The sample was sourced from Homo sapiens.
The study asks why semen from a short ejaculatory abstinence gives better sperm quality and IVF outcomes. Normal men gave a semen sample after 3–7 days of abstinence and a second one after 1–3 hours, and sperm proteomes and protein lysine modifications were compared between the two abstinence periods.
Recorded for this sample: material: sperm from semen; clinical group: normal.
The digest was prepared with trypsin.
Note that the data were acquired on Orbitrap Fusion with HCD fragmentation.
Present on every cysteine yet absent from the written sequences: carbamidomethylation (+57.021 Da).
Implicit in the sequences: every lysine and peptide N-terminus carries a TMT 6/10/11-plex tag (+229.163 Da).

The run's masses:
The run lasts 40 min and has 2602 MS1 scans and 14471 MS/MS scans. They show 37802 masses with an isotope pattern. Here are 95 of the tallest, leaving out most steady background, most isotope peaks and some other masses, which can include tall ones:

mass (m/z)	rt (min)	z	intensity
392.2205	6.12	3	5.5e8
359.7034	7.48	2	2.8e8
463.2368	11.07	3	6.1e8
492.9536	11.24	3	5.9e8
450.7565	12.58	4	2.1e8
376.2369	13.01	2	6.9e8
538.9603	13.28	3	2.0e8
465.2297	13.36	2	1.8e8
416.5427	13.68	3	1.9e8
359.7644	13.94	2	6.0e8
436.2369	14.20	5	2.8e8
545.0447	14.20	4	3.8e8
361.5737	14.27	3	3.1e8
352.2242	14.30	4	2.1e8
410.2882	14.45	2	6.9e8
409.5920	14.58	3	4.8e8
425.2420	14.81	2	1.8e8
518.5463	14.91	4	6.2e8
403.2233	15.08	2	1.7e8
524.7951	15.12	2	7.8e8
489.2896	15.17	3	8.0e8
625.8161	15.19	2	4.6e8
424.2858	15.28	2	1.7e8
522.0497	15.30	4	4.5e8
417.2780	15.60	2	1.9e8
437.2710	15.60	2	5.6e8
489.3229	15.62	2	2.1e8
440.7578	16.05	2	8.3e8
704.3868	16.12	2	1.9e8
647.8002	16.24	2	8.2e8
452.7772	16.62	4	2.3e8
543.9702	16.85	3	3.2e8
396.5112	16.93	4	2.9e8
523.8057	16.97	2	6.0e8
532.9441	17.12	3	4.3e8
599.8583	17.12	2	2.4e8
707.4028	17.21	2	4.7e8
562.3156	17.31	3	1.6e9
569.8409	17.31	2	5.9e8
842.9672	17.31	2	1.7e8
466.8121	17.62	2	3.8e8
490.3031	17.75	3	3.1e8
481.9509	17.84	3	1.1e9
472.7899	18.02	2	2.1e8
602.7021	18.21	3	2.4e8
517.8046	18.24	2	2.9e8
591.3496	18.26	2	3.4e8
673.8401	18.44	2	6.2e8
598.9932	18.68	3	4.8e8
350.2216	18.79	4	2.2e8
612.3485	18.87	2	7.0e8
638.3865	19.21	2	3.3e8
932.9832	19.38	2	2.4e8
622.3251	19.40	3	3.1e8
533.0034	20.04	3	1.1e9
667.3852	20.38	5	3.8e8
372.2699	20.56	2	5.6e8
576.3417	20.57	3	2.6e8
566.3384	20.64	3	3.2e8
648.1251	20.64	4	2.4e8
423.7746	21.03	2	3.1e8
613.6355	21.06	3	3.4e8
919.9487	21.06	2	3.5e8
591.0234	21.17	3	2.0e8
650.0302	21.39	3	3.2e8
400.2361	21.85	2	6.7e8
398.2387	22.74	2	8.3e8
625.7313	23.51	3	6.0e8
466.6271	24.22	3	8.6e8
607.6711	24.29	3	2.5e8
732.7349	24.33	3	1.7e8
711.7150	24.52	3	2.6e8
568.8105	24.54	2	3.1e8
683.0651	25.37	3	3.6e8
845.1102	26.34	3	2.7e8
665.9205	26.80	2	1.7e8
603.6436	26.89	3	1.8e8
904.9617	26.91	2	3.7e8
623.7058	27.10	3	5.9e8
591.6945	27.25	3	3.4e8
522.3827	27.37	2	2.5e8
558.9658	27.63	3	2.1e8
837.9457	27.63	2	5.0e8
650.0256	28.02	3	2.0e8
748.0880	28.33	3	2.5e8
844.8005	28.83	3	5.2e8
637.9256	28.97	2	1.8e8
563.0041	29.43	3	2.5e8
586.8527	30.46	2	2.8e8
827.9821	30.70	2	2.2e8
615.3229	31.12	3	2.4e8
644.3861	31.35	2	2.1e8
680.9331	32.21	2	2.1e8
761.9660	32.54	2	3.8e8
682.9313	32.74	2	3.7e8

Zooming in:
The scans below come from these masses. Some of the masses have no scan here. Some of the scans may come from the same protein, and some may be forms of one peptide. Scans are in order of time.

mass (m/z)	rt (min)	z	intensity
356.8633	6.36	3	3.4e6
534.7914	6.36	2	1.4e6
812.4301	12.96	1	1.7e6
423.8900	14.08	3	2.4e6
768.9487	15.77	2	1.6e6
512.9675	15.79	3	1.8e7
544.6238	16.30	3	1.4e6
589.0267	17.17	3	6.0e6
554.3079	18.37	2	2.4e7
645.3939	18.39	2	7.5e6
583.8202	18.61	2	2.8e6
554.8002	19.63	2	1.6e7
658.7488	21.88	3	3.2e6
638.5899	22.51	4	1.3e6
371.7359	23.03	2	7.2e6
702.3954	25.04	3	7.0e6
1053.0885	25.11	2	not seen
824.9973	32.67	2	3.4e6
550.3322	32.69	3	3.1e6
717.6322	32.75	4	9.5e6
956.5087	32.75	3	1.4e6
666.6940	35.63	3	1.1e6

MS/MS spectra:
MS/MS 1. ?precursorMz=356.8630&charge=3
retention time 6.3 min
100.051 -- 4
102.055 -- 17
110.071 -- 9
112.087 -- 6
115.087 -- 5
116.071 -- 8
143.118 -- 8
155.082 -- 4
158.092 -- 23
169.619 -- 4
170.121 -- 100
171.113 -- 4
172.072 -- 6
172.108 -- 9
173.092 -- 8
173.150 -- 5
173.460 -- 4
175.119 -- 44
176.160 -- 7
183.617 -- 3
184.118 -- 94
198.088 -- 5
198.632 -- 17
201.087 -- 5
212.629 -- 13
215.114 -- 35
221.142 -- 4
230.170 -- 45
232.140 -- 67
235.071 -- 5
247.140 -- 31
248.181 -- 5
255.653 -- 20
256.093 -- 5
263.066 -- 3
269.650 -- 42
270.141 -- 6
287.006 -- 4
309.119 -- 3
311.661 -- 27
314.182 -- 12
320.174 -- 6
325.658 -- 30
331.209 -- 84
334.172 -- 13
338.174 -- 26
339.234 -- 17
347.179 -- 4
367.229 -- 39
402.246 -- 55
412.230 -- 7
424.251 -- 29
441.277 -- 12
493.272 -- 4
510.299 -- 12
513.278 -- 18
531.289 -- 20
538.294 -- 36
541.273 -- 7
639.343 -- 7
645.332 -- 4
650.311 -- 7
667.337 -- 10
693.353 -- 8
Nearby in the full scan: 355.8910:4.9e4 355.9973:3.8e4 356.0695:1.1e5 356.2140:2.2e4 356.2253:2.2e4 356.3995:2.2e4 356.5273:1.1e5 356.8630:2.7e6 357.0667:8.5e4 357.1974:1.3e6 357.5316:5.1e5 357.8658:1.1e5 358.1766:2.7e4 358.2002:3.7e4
What each peak is: 184.118 b(1)(2+), 331.209 y(3), 232.140 y(2), 402.246 y(4), 230.170 cleaved tag, 175.119 y(1), 269.650 b(3)(2+), 367.229 b(1), 538.294 b(3), 215.114 y(2)-NH3, 325.658 b(4)-NH3(2+), 424.251 b(2), 158.092 y(1)-NH3, 531.289 y(5), 513.278 y(5)-H2O, 102.055 imm(E), 339.234 a(1), 334.172 b(4)(2+), 212.629 b(2)(2+), 510.299 a(3), 314.182 y(3)-NH3, 667.337 b(4), 110.071 imm(H), 143.118 internal AV-CO, 173.092 internal EA-CO, 650.311 b(4)-NH3, 639.343 a(4), 112.087 imm(R-NH3), 172.072 internal GN, 201.087 internal EA, 645.332 y(6), 171.113 internal AV
First choice: HGNEAVGR
Assignment confidence: 99%
Protein: Carboxypeptidase E (CPE, P16870)

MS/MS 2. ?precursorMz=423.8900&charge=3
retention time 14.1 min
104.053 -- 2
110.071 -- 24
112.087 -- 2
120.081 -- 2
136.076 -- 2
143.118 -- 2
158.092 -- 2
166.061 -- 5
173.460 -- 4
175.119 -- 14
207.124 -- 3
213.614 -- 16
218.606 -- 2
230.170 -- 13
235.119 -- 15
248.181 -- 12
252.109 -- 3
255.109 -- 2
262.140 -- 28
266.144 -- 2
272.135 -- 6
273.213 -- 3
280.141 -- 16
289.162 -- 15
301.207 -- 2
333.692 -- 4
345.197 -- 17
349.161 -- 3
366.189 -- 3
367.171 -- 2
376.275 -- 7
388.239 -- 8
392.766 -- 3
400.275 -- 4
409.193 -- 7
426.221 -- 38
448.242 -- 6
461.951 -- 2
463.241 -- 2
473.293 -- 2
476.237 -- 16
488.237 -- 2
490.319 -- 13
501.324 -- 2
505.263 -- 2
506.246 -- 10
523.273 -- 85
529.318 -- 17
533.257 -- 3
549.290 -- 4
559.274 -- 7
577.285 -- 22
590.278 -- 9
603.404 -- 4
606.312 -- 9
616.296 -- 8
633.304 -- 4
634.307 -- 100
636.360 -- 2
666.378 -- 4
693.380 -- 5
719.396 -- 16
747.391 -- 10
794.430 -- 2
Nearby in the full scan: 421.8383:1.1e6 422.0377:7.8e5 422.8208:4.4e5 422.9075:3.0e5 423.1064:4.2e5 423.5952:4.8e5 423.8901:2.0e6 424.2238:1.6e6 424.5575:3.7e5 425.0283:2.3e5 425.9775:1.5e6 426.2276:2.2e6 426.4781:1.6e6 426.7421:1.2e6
What each peak is: 634.307 b(4), 523.273 y(4), 426.221 y(3), 262.140 y(4)(2+), 110.071 imm(H), 577.285 b(3), 345.197 b(1), 213.614 y(3)(2+), 719.396 a(5), 476.237 b(2), 235.119 internal PH, 289.162 y(2), 175.119 y(1), 230.170 cleaved tag, 506.246 y(4)-NH3, 747.391 b(5), 606.312 a(4), 616.296 b(4)-H2O, 409.193 y(3)-NH3, 559.274 b(3)-H2O, 272.135 y(2)-NH3, 448.242 a(2), 693.380 y(6), 549.290 a(3), 349.161 internal PHN, 207.124 internal PH-CO, 252.109 internal HN, 505.263 y(4)-H2O, 112.087 imm(R-NH3), 636.360 y(5), 158.092 y(1)-NH3, 794.430 y(7), 463.241 y(8)(2+), 104.053 imm(M)
First choice: DMTGLPHNR
Assignment confidence: 99%
Protein: Arf-GAP domain and FG repeat-containing protein 1 (AGFG1, P52594)

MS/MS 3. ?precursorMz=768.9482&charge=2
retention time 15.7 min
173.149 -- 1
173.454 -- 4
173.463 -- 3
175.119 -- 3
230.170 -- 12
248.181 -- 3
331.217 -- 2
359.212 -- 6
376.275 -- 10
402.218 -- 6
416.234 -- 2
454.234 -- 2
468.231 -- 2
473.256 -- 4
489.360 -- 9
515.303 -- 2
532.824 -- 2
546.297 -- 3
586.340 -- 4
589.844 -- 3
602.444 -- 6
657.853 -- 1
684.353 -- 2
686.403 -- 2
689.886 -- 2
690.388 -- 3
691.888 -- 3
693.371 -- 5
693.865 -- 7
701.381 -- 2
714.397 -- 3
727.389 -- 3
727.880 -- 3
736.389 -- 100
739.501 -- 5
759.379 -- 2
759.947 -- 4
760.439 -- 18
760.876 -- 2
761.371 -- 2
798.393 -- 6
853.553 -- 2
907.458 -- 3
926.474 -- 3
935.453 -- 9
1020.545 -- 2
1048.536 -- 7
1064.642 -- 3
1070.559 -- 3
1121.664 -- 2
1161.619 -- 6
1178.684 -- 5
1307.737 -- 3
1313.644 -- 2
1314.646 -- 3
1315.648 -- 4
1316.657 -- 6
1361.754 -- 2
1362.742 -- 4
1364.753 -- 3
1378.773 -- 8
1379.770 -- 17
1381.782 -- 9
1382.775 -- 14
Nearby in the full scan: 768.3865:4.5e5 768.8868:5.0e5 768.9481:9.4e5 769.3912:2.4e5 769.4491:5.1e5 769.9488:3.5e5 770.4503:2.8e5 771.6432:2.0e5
What each peak is: 760.439 p-NH3(2+), 230.170 cleaved tag, 376.275 y(1), 489.360 y(2), 935.453 b(7), 1048.536 b(8), 798.393 b(6), 602.444 y(3), 359.212 b(1), 1161.619 b(9), 1178.684 y(9), 739.501 y(4), 759.947 p-H2O(2+), 473.256 b(3), 907.458 a(7), 1064.642 y(7), 589.844 y(9)(2+), 416.234 b(2), 684.353 b(5), 853.553 y(5), 532.824 y(7)(2+), 468.231 b(7)(2+), 1121.664 y(8), 331.217 a(1), 1020.545 a(8)
First choice: EGGPNNHLLK
Assignment confidence: 99%
Protein: Carboxypeptidase E (CPE, P16870)

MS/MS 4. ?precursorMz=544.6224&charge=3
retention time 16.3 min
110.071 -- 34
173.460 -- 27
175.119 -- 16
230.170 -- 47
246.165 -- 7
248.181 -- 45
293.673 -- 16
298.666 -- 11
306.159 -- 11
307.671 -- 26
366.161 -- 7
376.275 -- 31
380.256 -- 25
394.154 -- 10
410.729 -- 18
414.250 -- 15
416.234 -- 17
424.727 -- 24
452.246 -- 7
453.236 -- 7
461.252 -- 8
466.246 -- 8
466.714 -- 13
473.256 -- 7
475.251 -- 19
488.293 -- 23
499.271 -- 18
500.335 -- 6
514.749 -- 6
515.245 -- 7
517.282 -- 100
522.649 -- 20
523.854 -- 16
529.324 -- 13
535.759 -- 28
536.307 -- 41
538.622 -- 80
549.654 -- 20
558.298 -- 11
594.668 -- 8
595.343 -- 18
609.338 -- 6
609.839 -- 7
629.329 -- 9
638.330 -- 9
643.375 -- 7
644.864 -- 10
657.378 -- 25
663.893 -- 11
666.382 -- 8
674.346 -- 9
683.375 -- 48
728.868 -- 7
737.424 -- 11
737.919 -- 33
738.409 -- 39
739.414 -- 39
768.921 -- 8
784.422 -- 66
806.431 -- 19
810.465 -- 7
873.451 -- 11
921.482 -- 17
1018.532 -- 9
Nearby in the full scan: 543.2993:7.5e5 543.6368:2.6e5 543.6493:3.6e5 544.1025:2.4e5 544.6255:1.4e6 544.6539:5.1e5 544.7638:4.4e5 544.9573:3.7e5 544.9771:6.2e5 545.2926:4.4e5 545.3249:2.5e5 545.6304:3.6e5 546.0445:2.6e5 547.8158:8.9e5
What each peak is: 517.282 b(3), 538.622 p-H2O(3+), 784.422 y(4), 683.375 y(3), 230.170 cleaved tag, 536.307 y(2), 110.071 imm(H), 376.275 y(1), 424.727 b(6)(2+), 475.251 b(7)(2+), 499.271 b(3)-H2O, 921.482 y(5), 416.234 b(2), 558.298 y(7)(2+), 1018.532 y(6), 466.246 b(7)-H2O(2+)
First choice: GETPPHTFCK
Assignment confidence: 90%
Protein: DENN domain-containing protein 4C (DENND4C, Q5VZ89)

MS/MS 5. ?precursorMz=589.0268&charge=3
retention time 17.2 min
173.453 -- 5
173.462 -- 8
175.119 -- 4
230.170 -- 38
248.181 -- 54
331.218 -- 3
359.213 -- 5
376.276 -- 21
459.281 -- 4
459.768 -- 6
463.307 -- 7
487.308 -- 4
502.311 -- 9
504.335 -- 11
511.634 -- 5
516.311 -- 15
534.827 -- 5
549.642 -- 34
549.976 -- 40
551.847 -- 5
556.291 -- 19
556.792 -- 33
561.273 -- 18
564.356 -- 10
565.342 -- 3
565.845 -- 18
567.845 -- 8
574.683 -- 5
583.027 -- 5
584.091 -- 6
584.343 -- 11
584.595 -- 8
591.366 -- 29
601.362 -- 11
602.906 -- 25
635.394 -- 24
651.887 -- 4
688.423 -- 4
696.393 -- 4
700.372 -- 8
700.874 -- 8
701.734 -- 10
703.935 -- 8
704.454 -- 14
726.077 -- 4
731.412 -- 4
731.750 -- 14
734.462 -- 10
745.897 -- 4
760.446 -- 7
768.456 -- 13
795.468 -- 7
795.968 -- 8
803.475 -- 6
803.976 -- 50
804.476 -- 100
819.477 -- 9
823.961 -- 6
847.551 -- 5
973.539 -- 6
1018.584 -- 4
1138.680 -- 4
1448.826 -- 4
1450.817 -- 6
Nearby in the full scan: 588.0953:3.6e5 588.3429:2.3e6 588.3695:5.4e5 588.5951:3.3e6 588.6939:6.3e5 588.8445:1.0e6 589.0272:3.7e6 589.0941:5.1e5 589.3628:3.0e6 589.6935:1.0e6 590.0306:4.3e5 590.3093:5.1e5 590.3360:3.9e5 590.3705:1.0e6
What each peak is: 230.170 cleaved tag, 602.906 y(7)(2+), 635.394 y(4), 376.276 y(1), 565.845 b(6)(2+), 561.273 b(3), 516.311 b(5)(2+), 601.362 b(7)(2+), 734.462 y(5), 564.356 y(3), 703.935 y(9)(2+), 463.307 y(2), 459.768 b(4)(2+), 359.213 b(1), 847.551 y(6), 583.027 p-H2O(3+), 651.887 b(8)(2+), 331.218 a(1)
First choice: ESDKLVATSK
Assignment confidence: 99%
Protein: Sorting nexin-9 (SNX9, Q9Y5X1)

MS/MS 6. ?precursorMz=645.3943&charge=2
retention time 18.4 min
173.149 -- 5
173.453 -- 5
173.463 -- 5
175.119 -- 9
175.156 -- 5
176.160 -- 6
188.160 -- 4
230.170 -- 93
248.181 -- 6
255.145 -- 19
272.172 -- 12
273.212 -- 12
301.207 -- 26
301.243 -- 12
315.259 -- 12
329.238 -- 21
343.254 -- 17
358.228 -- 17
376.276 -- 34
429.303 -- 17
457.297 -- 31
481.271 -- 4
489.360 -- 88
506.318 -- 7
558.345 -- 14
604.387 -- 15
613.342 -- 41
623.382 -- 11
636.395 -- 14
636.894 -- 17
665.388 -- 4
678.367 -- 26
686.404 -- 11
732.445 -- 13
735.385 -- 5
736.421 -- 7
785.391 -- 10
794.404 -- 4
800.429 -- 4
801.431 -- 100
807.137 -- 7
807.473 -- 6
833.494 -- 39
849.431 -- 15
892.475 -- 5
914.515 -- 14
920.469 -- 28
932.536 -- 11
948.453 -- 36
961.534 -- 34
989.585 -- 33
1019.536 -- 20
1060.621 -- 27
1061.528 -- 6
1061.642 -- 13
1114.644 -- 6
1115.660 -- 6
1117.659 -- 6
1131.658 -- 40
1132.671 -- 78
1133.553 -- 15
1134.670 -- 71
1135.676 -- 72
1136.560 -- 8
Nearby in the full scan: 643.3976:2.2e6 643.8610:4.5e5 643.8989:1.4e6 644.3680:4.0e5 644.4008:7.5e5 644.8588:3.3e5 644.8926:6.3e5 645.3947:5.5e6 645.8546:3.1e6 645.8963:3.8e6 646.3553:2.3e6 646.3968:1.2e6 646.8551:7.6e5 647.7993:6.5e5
What each peak is: 801.431 b(6), 230.170 cleaved tag, 489.360 y(2), 833.494 y(5), 376.276 y(1), 989.585 y(7), 457.297 b(3), 301.207 b(1), 358.228 b(2), 636.894 p-H2O(2+) M+1, 429.303 a(3), 604.387 y(3), 914.515 b(7), 558.345 b(4), 636.395 p-H2O(2+), 732.445 y(4), 273.212 a(1), 686.404 b(5)
First choice: AGVTQDLK
Assignment confidence: 99%
Protein: Testis-expressed protein 35 (TEX35, Q5T0J7)
Further peaks fit a co-eluting peptide: IYGDGNAVPR (2+), giving 175.119 y(1), 272.172 y(2), 506.318 b(2), 613.342 y(6), 678.367 b(4), 735.385 b(5), 785.391 y(8), 849.431 b(6), 920.469 b(7), 948.453 y(9), 1019.536 b(8)

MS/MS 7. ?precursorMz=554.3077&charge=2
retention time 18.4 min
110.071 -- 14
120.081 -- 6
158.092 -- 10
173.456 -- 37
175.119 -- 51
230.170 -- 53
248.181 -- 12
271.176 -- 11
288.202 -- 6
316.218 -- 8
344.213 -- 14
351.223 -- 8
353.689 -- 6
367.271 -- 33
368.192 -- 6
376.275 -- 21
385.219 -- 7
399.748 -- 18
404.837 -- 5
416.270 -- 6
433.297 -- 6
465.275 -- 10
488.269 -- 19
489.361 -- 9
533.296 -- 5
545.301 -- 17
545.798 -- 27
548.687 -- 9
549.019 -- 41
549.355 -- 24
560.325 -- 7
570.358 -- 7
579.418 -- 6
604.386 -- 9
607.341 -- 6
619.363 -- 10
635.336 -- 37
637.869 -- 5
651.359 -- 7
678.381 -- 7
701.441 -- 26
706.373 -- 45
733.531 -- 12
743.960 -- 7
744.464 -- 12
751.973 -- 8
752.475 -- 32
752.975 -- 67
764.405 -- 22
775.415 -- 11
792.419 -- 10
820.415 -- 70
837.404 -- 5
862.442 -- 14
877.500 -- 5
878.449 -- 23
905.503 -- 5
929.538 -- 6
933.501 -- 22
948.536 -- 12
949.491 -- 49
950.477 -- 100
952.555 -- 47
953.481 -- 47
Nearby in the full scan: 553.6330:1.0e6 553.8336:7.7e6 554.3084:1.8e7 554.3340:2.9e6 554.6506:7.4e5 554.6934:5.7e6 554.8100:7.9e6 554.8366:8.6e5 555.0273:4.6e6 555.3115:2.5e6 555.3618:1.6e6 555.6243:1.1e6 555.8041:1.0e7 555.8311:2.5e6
What each peak is: 820.415 b(6), 230.170 cleaved tag, 175.119 y(1), 706.373 b(5), 635.336 b(4), 545.798 p-NH3(2+), 933.501 b(7), 764.405 y(7), 488.269 b(3), 545.301 p-H2O(2+), 344.213 b(1), 271.176 y(2)-NH3, 792.419 a(6), 158.092 y(1)-NH3, 316.218 a(1), 385.219 y(3)-NH3, 678.381 a(5), 120.081 imm(F), 607.341 a(4), 288.202 y(2), 905.503 a(7)
First choice: NGSFANLR
Assignment confidence: 99%
Protein: Spermine synthase (SMS, P52788)

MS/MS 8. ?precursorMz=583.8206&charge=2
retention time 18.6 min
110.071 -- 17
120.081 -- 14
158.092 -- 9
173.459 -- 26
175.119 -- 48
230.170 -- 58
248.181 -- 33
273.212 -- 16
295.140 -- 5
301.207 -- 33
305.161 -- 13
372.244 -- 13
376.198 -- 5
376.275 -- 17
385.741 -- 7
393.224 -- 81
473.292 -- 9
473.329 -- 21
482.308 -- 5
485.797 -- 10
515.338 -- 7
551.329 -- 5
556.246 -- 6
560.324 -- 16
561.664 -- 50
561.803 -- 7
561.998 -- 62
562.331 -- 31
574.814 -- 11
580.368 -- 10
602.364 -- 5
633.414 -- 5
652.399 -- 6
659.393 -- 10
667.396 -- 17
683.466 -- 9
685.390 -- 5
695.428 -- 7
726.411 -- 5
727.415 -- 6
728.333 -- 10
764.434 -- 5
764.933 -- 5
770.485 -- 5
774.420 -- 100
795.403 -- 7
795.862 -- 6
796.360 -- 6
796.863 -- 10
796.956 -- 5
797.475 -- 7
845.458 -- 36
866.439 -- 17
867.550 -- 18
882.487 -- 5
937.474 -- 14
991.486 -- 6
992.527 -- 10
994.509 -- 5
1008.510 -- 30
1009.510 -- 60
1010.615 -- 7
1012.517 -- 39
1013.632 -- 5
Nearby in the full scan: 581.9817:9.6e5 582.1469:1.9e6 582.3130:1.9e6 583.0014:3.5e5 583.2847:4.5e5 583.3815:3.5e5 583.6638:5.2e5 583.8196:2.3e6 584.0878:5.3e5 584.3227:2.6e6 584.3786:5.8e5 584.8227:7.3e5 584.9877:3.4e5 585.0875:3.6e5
What each peak is: 774.420 b(6), 393.224 y(3), 230.170 cleaved tag, 175.119 y(1), 845.458 b(7), 301.207 b(1), 866.439 y(8), 560.324 b(4), 273.212 a(1), 120.081 imm(F), 372.244 b(2), 305.161 y(2)-NH3, 574.814 p-H2O(2+), 659.393 b(5), 992.527 b(8), 158.092 y(1)-NH3, 473.292 b(3), 795.403 y(7), 376.198 y(3)-NH3
First choice: AATSVDAFR
Assignment confidence: 99%
Protein: Glucose-fructose oxidoreductase domain-containing protein 2 (GFOD2, Q3B7J2)

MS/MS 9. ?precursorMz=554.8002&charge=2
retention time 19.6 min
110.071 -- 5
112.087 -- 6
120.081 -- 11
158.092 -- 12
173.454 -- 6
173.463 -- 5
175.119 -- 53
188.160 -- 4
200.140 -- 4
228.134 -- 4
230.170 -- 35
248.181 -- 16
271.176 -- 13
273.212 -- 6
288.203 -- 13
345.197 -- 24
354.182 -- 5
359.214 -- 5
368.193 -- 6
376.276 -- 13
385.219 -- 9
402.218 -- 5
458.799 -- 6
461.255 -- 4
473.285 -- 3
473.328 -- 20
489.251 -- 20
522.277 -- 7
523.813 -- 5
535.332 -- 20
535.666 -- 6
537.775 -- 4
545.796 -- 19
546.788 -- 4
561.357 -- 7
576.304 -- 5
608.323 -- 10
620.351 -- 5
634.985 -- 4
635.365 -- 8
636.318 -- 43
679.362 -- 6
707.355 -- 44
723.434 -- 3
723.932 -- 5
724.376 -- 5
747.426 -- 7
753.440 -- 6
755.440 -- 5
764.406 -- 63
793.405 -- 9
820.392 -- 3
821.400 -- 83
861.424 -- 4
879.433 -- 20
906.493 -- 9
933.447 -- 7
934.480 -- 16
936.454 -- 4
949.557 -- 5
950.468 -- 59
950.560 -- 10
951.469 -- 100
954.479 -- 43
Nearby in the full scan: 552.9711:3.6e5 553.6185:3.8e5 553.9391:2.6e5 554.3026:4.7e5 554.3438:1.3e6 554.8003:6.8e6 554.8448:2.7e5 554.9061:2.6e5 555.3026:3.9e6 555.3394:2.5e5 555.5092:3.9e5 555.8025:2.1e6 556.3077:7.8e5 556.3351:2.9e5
Against scan 7, this peptide measures about 0.99 Da heavier. Recurring here: scan 7's y(1), y(2) and y(7). Moved by the same mass: that scan's b(1) to 345.197, b(3) to 489.251, b(4) to 636.318, b(5) to 707.355, b(6) to 821.400.
What each peak is: 821.400 b(6), 764.406 y(7), 175.119 y(1), 707.355 b(5), 636.318 b(4), 230.170 cleaved tag, 345.197 b(1), 489.251 b(3), 545.796 p-H2O(2+), 934.480 b(7), 271.176 y(2)-NH3, 288.203 y(2), 158.092 y(1)-NH3, 120.081 imm(F), 608.323 a(4), 385.219 y(3)-NH3, 793.405 a(6), 906.493 a(7), 679.362 a(5), 112.087 imm(R-NH3), 402.218 b(2), 620.351 y(5), 461.255 a(3), 228.134 internal NL, 200.140 internal NL-CO, 473.285 y(4)
First choice: N(deam)GSFANLR
Assignment confidence: 99%
Protein: Spermine synthase (SMS, P52788)

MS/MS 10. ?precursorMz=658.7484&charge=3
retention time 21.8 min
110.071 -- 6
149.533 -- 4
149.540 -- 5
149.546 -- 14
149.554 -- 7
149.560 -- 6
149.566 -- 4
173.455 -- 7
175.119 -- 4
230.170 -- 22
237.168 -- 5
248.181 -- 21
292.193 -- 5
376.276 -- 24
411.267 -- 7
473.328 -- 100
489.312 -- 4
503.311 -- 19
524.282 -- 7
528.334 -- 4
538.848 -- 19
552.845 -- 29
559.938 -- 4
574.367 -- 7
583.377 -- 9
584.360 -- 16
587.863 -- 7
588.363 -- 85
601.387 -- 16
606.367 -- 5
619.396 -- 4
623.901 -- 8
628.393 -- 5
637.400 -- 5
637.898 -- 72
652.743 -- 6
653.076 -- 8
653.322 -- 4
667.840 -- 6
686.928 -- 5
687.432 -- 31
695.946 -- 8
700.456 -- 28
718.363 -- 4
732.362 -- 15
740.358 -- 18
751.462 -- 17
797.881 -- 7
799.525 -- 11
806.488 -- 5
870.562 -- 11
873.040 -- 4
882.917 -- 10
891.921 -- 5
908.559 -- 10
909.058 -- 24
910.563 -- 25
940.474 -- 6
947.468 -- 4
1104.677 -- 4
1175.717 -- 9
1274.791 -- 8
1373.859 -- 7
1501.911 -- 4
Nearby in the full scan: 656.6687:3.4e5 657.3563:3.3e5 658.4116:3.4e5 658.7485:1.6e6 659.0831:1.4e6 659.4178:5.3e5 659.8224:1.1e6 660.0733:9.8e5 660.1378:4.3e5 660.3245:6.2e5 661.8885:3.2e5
What each peak is: 473.328 y(2), 588.363 b(7)(2+), 637.898 b(8)(2+), 687.432 b(9)(2+), 552.845 b(6)(2+), 700.456 y(4), 376.276 y(1), 230.170 cleaved tag, 503.311 b(5)(2+), 751.462 b(10)(2+), 584.360 y(3)-NH3, 601.387 y(3), 799.525 y(5), 870.562 y(6), 1175.717 b(7), 583.377 y(3)-H2O, 653.076 p-NH3(3+), 1274.791 b(8), 1373.859 b(9), 411.267 b(3)(2+), 652.743 p-H2O(3+), 237.168 y(2)(2+), 1104.677 b(6), 1501.911 b(10)
First choice: FKSPSVAVVQPK
Assignment confidence: 99%
Protein: Electrogenic aspartate/glutamate antiporter SLC25A12, mitochondrial (SLC25A12, O75746)

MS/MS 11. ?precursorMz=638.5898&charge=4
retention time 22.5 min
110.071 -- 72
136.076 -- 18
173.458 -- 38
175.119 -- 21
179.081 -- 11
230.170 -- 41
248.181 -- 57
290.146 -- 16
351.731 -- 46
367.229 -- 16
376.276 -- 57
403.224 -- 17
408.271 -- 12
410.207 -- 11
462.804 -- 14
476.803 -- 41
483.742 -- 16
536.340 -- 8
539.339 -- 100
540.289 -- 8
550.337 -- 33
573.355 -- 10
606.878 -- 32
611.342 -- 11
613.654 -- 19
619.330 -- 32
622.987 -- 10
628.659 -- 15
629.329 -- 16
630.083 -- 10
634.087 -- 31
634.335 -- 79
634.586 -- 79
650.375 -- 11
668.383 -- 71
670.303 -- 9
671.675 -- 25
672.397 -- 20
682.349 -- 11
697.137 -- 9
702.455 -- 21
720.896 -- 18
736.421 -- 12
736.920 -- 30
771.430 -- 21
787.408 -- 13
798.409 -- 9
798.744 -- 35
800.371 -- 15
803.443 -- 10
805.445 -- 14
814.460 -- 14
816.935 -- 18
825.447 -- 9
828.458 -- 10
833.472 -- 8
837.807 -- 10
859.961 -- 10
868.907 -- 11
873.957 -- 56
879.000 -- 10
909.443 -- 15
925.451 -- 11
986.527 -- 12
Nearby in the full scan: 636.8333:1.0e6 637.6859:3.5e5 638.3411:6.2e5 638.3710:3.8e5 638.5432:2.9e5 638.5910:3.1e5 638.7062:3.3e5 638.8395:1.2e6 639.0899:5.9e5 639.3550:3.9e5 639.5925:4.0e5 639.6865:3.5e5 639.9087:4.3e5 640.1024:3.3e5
What each peak is: 539.339 y(2), 634.335 p-NH3(4+), 634.586 p-NH3(4+) M+1, 110.071 imm(H), 668.383 y(3), 376.276 y(1), 873.957 b(10)(2+), 351.731 b(2)(2+), 230.170 cleaved tag, 476.803 b(4)(2+), 550.337 b(5)(2+), 606.878 b(6)(2+), 634.087 p-H2O(4+), 736.920 b(8)(2+), 671.675 b(12)(3+), 702.455 b(2), 672.397 b(7)(2+), 136.076 imm(Y), 816.935 b(9)(2+), 403.224 y(4)(2+), 367.229 b(5)(3+), 628.659 b(11)(3+), 800.371 y(10)(2+), 805.445 y(4), 408.271 b(3)(2+), 650.375 y(3)-H2O, 925.451 y(12)(2+), 868.907 y(11)(2+), 670.303 y(8)(2+)
First choice: KDLHFLMECNHEYK
Assignment confidence: 99%
Protein: Sorting nexin-9 (SNX9, Q9Y5X1)

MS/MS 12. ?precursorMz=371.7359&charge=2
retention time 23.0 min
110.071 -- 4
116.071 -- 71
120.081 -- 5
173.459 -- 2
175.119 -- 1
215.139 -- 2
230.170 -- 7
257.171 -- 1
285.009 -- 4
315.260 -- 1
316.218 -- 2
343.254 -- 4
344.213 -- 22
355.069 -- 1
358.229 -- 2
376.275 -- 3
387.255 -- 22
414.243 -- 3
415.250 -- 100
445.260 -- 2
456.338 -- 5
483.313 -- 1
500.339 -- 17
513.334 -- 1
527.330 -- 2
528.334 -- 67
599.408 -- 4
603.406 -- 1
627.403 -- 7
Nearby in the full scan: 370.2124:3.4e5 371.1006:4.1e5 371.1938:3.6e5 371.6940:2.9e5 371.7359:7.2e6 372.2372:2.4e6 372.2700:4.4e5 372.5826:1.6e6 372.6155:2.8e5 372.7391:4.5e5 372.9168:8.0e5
What each peak is: -
First choice: unassigned

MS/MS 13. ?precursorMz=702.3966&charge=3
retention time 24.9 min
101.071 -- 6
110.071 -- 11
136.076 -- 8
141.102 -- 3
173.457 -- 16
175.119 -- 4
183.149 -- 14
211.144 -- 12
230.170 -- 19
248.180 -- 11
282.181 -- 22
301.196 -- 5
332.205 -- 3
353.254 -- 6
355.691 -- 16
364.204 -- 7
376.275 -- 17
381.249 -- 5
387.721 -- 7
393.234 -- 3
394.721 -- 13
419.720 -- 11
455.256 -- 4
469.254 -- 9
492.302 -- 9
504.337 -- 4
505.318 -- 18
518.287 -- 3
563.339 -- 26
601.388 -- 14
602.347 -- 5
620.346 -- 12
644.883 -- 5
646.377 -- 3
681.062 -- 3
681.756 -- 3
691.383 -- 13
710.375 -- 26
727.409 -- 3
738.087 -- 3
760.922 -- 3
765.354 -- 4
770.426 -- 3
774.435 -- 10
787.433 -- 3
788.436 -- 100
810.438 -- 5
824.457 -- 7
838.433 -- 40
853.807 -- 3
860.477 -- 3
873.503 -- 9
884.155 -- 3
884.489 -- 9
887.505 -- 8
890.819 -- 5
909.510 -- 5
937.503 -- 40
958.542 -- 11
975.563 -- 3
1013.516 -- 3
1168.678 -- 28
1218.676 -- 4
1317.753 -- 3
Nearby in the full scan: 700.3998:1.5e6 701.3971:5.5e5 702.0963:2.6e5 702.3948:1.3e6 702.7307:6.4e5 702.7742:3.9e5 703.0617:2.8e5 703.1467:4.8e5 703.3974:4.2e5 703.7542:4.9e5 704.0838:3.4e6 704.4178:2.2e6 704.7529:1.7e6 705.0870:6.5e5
What each peak is: 788.436 y(5), 838.433 b(5), 937.503 b(6), 1168.678 y(9), 710.375 b(4), 563.339 b(3), 282.181 internal PIA, 230.170 cleaved tag, 505.318 y(2), 376.275 y(1), 183.149 internal PI-CO, 394.721 y(5)(2+), 691.383 y(4), 211.144 internal PI, 620.346 y(3), 958.542 y(7), 774.435 b(5)-CH4SO, 873.503 b(6)-CH4SO, 492.302 b(2), 887.505 y(6), 136.076 imm(Y), 101.071 imm(Q), 909.510 a(6), 810.438 a(5), 381.249 internal VPIA, 1218.676 b(9), 393.234 b(1), 770.426 y(5)-H2O, 646.377 b(4)-CH4SO, 681.062 p-CH4SO(3+), 1317.753 b(10)
First choice: YVAM(ox)QVPIAVPADEK
Assignment confidence: 99%
Protein: Isoform 3 of Calcium-binding tyrosine phosphorylation-regulated protein (CABYR, O75952-3)

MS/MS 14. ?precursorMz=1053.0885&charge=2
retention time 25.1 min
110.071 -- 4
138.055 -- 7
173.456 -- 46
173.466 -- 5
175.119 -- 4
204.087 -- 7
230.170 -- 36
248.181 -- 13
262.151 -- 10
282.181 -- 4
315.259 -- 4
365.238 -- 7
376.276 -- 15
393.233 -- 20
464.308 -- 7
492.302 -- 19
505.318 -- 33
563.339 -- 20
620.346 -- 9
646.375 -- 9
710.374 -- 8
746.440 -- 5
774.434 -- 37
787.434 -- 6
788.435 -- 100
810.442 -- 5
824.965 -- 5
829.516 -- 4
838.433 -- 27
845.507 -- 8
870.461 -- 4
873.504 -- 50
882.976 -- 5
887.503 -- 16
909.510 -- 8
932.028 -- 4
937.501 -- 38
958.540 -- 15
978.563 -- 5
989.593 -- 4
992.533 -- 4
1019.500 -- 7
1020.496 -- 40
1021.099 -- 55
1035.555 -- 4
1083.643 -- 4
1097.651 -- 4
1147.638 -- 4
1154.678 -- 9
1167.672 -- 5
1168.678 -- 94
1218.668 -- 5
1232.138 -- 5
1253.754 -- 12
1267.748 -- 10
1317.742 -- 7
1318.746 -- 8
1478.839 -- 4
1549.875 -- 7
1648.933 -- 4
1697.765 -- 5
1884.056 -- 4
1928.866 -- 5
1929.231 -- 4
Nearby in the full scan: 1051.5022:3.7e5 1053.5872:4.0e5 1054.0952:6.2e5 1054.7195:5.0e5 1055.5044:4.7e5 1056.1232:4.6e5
The same neutral mass as scan 13, at another charge and at about the same time. Shared peaks include that scan's b(10), y(1), y(2), y(3), y(5), y(6), y(7) and y(9).
What each peak is: 788.435 y(5), 1168.678 y(9), 873.504 b(6)-CH4SO, 937.501 b(6), 774.434 b(5)-CH4SO, 230.170 cleaved tag, 505.318 y(2), 838.433 b(5), 393.233 b(1), 563.339 b(3), 492.302 b(2), 887.503 y(6), 958.540 y(7), 376.276 y(1), 1267.748 y(10), 646.375 b(4)-CH4SO, 620.346 y(3), 1154.678 b(9)-CH4SO, 909.510 a(6), 710.374 b(4), 1318.746 b(10) M+1, 365.238 a(1), 464.308 a(2), 1549.875 y(13)-CH4SO, 1317.742 b(10), 810.442 a(5), 1218.668 b(9), 1083.643 b(8)-CH4SO, 1478.839 y(12)-CH4SO, 1147.638 b(8), 282.181 internal PIA
First choice: YVAM(ox)QVPIAVPADEK
Assignment confidence: 99%
Protein: Isoform 3 of Calcium-binding tyrosine phosphorylation-regulated protein (CABYR, O75952-3)

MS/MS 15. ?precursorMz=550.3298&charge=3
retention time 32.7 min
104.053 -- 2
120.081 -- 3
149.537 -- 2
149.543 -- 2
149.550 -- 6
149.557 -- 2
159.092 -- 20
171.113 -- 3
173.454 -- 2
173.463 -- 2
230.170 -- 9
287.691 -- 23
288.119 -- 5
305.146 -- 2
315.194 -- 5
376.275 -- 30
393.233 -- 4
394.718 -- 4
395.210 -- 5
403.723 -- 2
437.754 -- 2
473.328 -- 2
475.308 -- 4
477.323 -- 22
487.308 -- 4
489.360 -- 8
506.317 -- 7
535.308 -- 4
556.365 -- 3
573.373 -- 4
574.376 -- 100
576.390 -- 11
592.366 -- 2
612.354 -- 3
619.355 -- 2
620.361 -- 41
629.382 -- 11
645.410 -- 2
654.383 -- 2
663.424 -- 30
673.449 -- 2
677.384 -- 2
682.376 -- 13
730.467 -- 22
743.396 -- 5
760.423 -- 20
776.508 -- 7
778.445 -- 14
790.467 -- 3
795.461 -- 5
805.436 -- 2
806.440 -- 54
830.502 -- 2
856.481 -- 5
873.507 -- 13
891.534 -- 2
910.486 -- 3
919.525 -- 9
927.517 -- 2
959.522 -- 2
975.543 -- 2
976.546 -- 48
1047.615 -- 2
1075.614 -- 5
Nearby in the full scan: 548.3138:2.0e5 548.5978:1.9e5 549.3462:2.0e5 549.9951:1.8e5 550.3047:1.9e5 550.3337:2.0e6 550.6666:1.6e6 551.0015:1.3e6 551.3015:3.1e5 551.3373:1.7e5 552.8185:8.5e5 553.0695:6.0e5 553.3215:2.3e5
What each peak is: 574.376 y(3), 806.440 b(4), 976.546 b(6), 620.361 b(3), 376.275 y(1), 287.691 y(3)(2+), 730.467 y(5), 477.323 y(2), 159.092 imm(W), 778.445 a(4), 919.525 b(5), 230.170 cleaved tag, 506.317 b(2), 1075.614 b(7), 393.233 b(1), 171.113 internal IG, 556.365 y(3)-H2O, 1047.615 a(7), 592.366 a(3), 891.534 a(5), 959.522 b(6)-NH3, 673.449 y(4)
First choice: YLNWIGVPTK
Assignment confidence: 99%
Protein: 6-phosphofructo-2-kinase/fructose-2,6-bisphosphatase 2 (PFKFB2, O60825) (or a close relative)

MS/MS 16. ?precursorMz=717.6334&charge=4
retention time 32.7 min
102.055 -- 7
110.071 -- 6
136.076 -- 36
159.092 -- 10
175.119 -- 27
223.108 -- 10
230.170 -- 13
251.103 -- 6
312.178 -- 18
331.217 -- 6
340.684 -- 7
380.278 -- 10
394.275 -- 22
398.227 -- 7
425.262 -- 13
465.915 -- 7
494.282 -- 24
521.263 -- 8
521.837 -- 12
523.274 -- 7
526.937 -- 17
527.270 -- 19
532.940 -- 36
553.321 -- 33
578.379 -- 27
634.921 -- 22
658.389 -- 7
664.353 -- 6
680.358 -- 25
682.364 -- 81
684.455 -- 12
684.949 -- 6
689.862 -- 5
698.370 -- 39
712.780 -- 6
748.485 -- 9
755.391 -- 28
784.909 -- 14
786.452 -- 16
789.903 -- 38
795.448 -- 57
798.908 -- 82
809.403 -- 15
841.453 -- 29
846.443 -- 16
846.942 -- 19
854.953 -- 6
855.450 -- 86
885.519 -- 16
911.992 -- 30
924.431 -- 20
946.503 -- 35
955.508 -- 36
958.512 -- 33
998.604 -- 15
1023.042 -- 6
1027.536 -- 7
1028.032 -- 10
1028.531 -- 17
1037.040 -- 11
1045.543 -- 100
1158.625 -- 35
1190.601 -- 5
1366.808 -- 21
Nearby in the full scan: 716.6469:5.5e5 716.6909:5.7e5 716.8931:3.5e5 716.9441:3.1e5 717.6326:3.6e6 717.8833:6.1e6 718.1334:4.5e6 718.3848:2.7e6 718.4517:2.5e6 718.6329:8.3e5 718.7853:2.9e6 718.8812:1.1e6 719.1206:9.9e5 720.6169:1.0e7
What each peak is: 1045.543 y(8), 855.450 b(10)(2+), 798.908 b(9)(2+), 682.364 y(5), 795.448 y(6), 698.370 b(7)(2+), 789.903 b(9)-H2O(2+), 955.508 b(12)(2+), 136.076 imm(Y), 946.503 b(12)-H2O(2+), 1158.625 y(9), 958.512 y(7), 553.321 y(4), 911.992 b(11)(2+), 755.391 b(8)(2+), 175.119 y(1), 680.358 b(3), 494.282 b(2), 924.431 b(5), 846.942 b(10)-NH3(2+), 312.178 y(2), 1028.531 b(13)-H2O(2+) M+1, 846.443 y(18)(3+), 809.403 b(4), 230.170 cleaved tag, 425.262 y(3), 1037.040 b(13)(2+), 223.108 internal SY-CO, 159.092 imm(W), 1028.032 b(13)-H2O(2+), 398.227 y(6)(2+), 102.055 imm(E), 523.274 y(8)(2+), 1027.536 y(8)-H2O, 331.217 b(1), 110.071 imm(H), 251.103 internal SY, 664.353 y(5)-H2O, 689.862 b(7)-NH3(2+)
First choice: TYWEDNKNSLISYLEQIHR
Assignment confidence: 99%
Protein: Carboxypeptidase E (CPE, P16870)

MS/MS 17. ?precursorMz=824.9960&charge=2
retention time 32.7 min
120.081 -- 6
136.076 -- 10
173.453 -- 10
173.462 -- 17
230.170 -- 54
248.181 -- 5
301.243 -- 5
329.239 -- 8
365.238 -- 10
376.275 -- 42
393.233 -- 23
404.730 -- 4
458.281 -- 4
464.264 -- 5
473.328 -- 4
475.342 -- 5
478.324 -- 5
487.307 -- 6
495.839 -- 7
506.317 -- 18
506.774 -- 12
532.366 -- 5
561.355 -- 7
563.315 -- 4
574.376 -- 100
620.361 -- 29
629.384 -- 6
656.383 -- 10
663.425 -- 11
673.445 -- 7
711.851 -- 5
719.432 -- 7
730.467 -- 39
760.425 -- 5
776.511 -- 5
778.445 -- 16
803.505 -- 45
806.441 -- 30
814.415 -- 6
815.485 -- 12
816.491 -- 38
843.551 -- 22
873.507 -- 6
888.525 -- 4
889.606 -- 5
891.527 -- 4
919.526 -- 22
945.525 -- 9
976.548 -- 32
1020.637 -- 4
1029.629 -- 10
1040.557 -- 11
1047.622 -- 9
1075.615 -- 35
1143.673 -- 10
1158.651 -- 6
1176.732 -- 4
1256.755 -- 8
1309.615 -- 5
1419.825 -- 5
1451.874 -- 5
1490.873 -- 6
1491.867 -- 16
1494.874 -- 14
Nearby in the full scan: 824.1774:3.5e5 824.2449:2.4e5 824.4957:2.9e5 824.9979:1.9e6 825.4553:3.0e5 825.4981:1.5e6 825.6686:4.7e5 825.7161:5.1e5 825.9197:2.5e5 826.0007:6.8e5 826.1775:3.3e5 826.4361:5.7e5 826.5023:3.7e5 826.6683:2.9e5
The same neutral mass as scan 15, at another charge and at about the same time. The peaks in common include that scan's b(4), b(5), b(6), b(7), y(1), y(3), y(4) and y(5).
What each peak is: 574.376 y(3), 230.170 cleaved tag, 376.275 y(1), 730.467 y(5), 1075.615 b(7), 976.548 b(6), 806.441 b(4), 620.361 b(3), 393.233 b(1), 919.526 b(5), 843.551 y(6), 506.317 b(2), 778.445 a(4), 136.076 imm(Y), 365.238 a(1), 1143.673 y(8), 1029.629 y(7), 1047.622 a(7), 1256.755 y(9), 673.445 y(4), 478.324 a(2), 891.527 a(5)
First choice: YLNWIGVPTK
Assignment confidence: 99%
Protein: 6-phosphofructo-2-kinase/fructose-2,6-bisphosphatase 2 (PFKFB2, O60825) (or a close relative)

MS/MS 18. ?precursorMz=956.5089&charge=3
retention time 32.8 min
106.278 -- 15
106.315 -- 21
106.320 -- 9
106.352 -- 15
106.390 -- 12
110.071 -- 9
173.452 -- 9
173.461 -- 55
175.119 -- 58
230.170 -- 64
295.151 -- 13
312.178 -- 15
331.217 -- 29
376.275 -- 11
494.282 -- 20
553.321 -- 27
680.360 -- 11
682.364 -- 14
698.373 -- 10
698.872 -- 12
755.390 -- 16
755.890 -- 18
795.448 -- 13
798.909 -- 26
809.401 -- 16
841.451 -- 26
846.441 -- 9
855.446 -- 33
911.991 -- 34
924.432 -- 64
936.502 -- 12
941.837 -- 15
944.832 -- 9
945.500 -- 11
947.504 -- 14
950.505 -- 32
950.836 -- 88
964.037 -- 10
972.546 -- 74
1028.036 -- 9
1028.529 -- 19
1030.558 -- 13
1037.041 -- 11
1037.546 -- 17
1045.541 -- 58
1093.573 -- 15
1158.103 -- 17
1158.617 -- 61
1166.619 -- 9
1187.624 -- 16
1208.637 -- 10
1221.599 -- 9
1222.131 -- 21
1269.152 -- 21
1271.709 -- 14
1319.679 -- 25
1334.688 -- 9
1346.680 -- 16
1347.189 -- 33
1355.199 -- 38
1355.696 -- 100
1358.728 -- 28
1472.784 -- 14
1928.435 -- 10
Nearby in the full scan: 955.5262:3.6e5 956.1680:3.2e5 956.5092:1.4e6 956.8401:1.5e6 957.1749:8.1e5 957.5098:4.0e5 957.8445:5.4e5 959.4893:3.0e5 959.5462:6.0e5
The same neutral mass as scan 16, in a different charge state and at about the same time. Recurring here: scan 16's b(13)(2+), y(1), y(2), y(4), y(5), y(6), y(8) and y(9).
What each peak is: 950.836 p-NH3(3+), 972.546 y(14)(2+), 230.170 cleaved tag, 924.432 b(5), 1158.617 y(9), 1045.541 y(8), 175.119 y(1), 911.991 b(11)(2+), 1347.189 b(18)(2+), 855.446 b(10)(2+), 950.505 p-H2O(3+), 331.217 b(1), 553.321 y(4), 798.909 b(9)(2+), 1269.152 y(18)(2+), 1222.131 b(16)(2+), 494.282 b(2), 1028.529 b(13)-H2O(2+) M+1, 755.890 b(8)(2+) M+1, 1158.103 b(15)(2+), 1037.546 b(13)(2+) M+1, 1187.624 y(17)(2+), 809.401 b(4), 755.390 b(8)(2+), 1093.573 b(14)(2+), 312.178 y(2), 682.364 y(5), 1271.709 y(10), 1472.784 y(12), 795.448 y(6), 295.151 y(2)-NH3, 698.872 b(7)(2+) M+1, 680.360 b(3), 1037.041 b(13)(2+), 698.373 b(7)(2+), 964.037 y(14)-NH3(2+), 846.441 b(10)-H2O(2+), 1028.036 b(13)-H2O(2+), 110.071 imm(H)
First choice: TYWEDNKNSLISYLEQIHR
Assignment confidence: 99%
Protein: Carboxypeptidase E (CPE, P16870)

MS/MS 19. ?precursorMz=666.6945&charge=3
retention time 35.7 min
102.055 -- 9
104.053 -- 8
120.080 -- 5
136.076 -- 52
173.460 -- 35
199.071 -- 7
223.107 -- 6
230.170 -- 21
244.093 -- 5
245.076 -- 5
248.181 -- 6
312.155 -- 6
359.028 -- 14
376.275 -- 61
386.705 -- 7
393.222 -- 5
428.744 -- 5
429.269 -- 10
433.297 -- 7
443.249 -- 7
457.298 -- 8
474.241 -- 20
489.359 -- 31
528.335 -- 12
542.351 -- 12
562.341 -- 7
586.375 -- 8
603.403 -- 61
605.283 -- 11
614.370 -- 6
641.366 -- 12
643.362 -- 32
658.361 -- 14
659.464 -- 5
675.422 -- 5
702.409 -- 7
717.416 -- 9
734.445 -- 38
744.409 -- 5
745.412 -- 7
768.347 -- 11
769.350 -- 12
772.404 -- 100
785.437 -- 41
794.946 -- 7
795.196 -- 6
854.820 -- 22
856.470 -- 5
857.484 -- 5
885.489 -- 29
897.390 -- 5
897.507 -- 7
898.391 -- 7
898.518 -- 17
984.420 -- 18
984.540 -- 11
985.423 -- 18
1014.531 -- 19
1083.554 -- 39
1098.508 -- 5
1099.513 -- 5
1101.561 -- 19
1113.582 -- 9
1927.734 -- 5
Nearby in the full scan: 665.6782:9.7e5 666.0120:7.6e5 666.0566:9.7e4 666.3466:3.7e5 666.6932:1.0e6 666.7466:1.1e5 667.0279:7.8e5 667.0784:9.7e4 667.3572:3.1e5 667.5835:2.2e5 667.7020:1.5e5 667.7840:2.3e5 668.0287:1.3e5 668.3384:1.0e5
What each peak is: 772.404 b(5), 376.275 y(1), 603.403 y(3), 136.076 imm(Y), 1083.554 b(8)-H2O, 734.445 y(4), 643.362 b(4), 489.359 y(2), 885.489 b(6), 230.170 cleaved tag, 1101.561 b(8), 1014.531 b(7), 528.335 b(3), 984.540 y(6), 1113.582 y(7), 717.416 y(4)-NH3, 102.055 imm(E), 586.375 y(3)-NH3, 457.298 b(2), 104.053 imm(M), 897.507 y(5), 245.076 internal DE, 744.409 a(5)
First choice: NLADEIESYMNLK
Assignment confidence: 99%
Protein: DENN domain-containing protein 4C (DENND4C, Q5VZ89)

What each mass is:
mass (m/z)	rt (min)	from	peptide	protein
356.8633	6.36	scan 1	HGNEAVGR	CPE
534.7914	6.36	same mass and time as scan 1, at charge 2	HGNEAVGR	CPE
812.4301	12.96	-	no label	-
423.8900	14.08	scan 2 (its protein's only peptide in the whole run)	DMTGLPHNR	AGFG1 (rests on one peptide)
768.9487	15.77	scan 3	EGGPNNHLLK	CPE
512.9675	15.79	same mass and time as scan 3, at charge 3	EGGPNNHLLK	CPE
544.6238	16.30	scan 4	GETPPHTFCK	DENND4C
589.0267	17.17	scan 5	ESDKLVATSK	SNX9
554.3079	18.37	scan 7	NGSFANLR	SMS
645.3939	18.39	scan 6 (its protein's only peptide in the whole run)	AGVTQDLK	TEX35 (rests on one peptide)
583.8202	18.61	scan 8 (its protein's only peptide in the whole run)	AATSVDAFR	GFOD2 (rests on one peptide)
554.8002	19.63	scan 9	N(deam)GSFANLR	SMS
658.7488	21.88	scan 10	FKSPSVAVVQPK	SLC25A12
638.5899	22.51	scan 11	KDLHFLMECNHEYK	SNX9
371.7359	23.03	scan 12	no label	-
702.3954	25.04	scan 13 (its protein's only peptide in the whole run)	YVAM(ox)QVPIAVPADEK	CABYR (rests on one peptide)
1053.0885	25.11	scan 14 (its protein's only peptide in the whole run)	YVAM(ox)QVPIAVPADEK	CABYR (rests on one peptide)
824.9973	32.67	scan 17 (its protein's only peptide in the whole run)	YLNWIGVPTK	PFKFB2 (or a close relative) (rests on one peptide)
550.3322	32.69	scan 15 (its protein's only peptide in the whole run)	YLNWIGVPTK	PFKFB2 (or a close relative) (rests on one peptide)
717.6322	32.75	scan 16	TYWEDNKNSLISYLEQIHR	CPE
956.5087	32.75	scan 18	TYWEDNKNSLISYLEQIHR	CPE
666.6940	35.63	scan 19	NLADEIESYMNLK	DENND4C

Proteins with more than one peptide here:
- Scans 1, 3, 16 and 18: 3 peptides of Carboxypeptidase E (CPE, P16870). These scans cover residues 114-121, 204-213 and 356-374 of its 476 residues.
- Scans 4 and 19: 2 peptides of DENN domain-containing protein 4C (DENND4C, Q5VZ89). These scans cover residues 168-177 and 1231-1243 of its 1909 residues.
- Scans 5 and 11: 2 peptides of Sorting nexin-9 (SNX9, Q9Y5X1). These scans cover residues 484-497 and 519-528 of its 595 residues.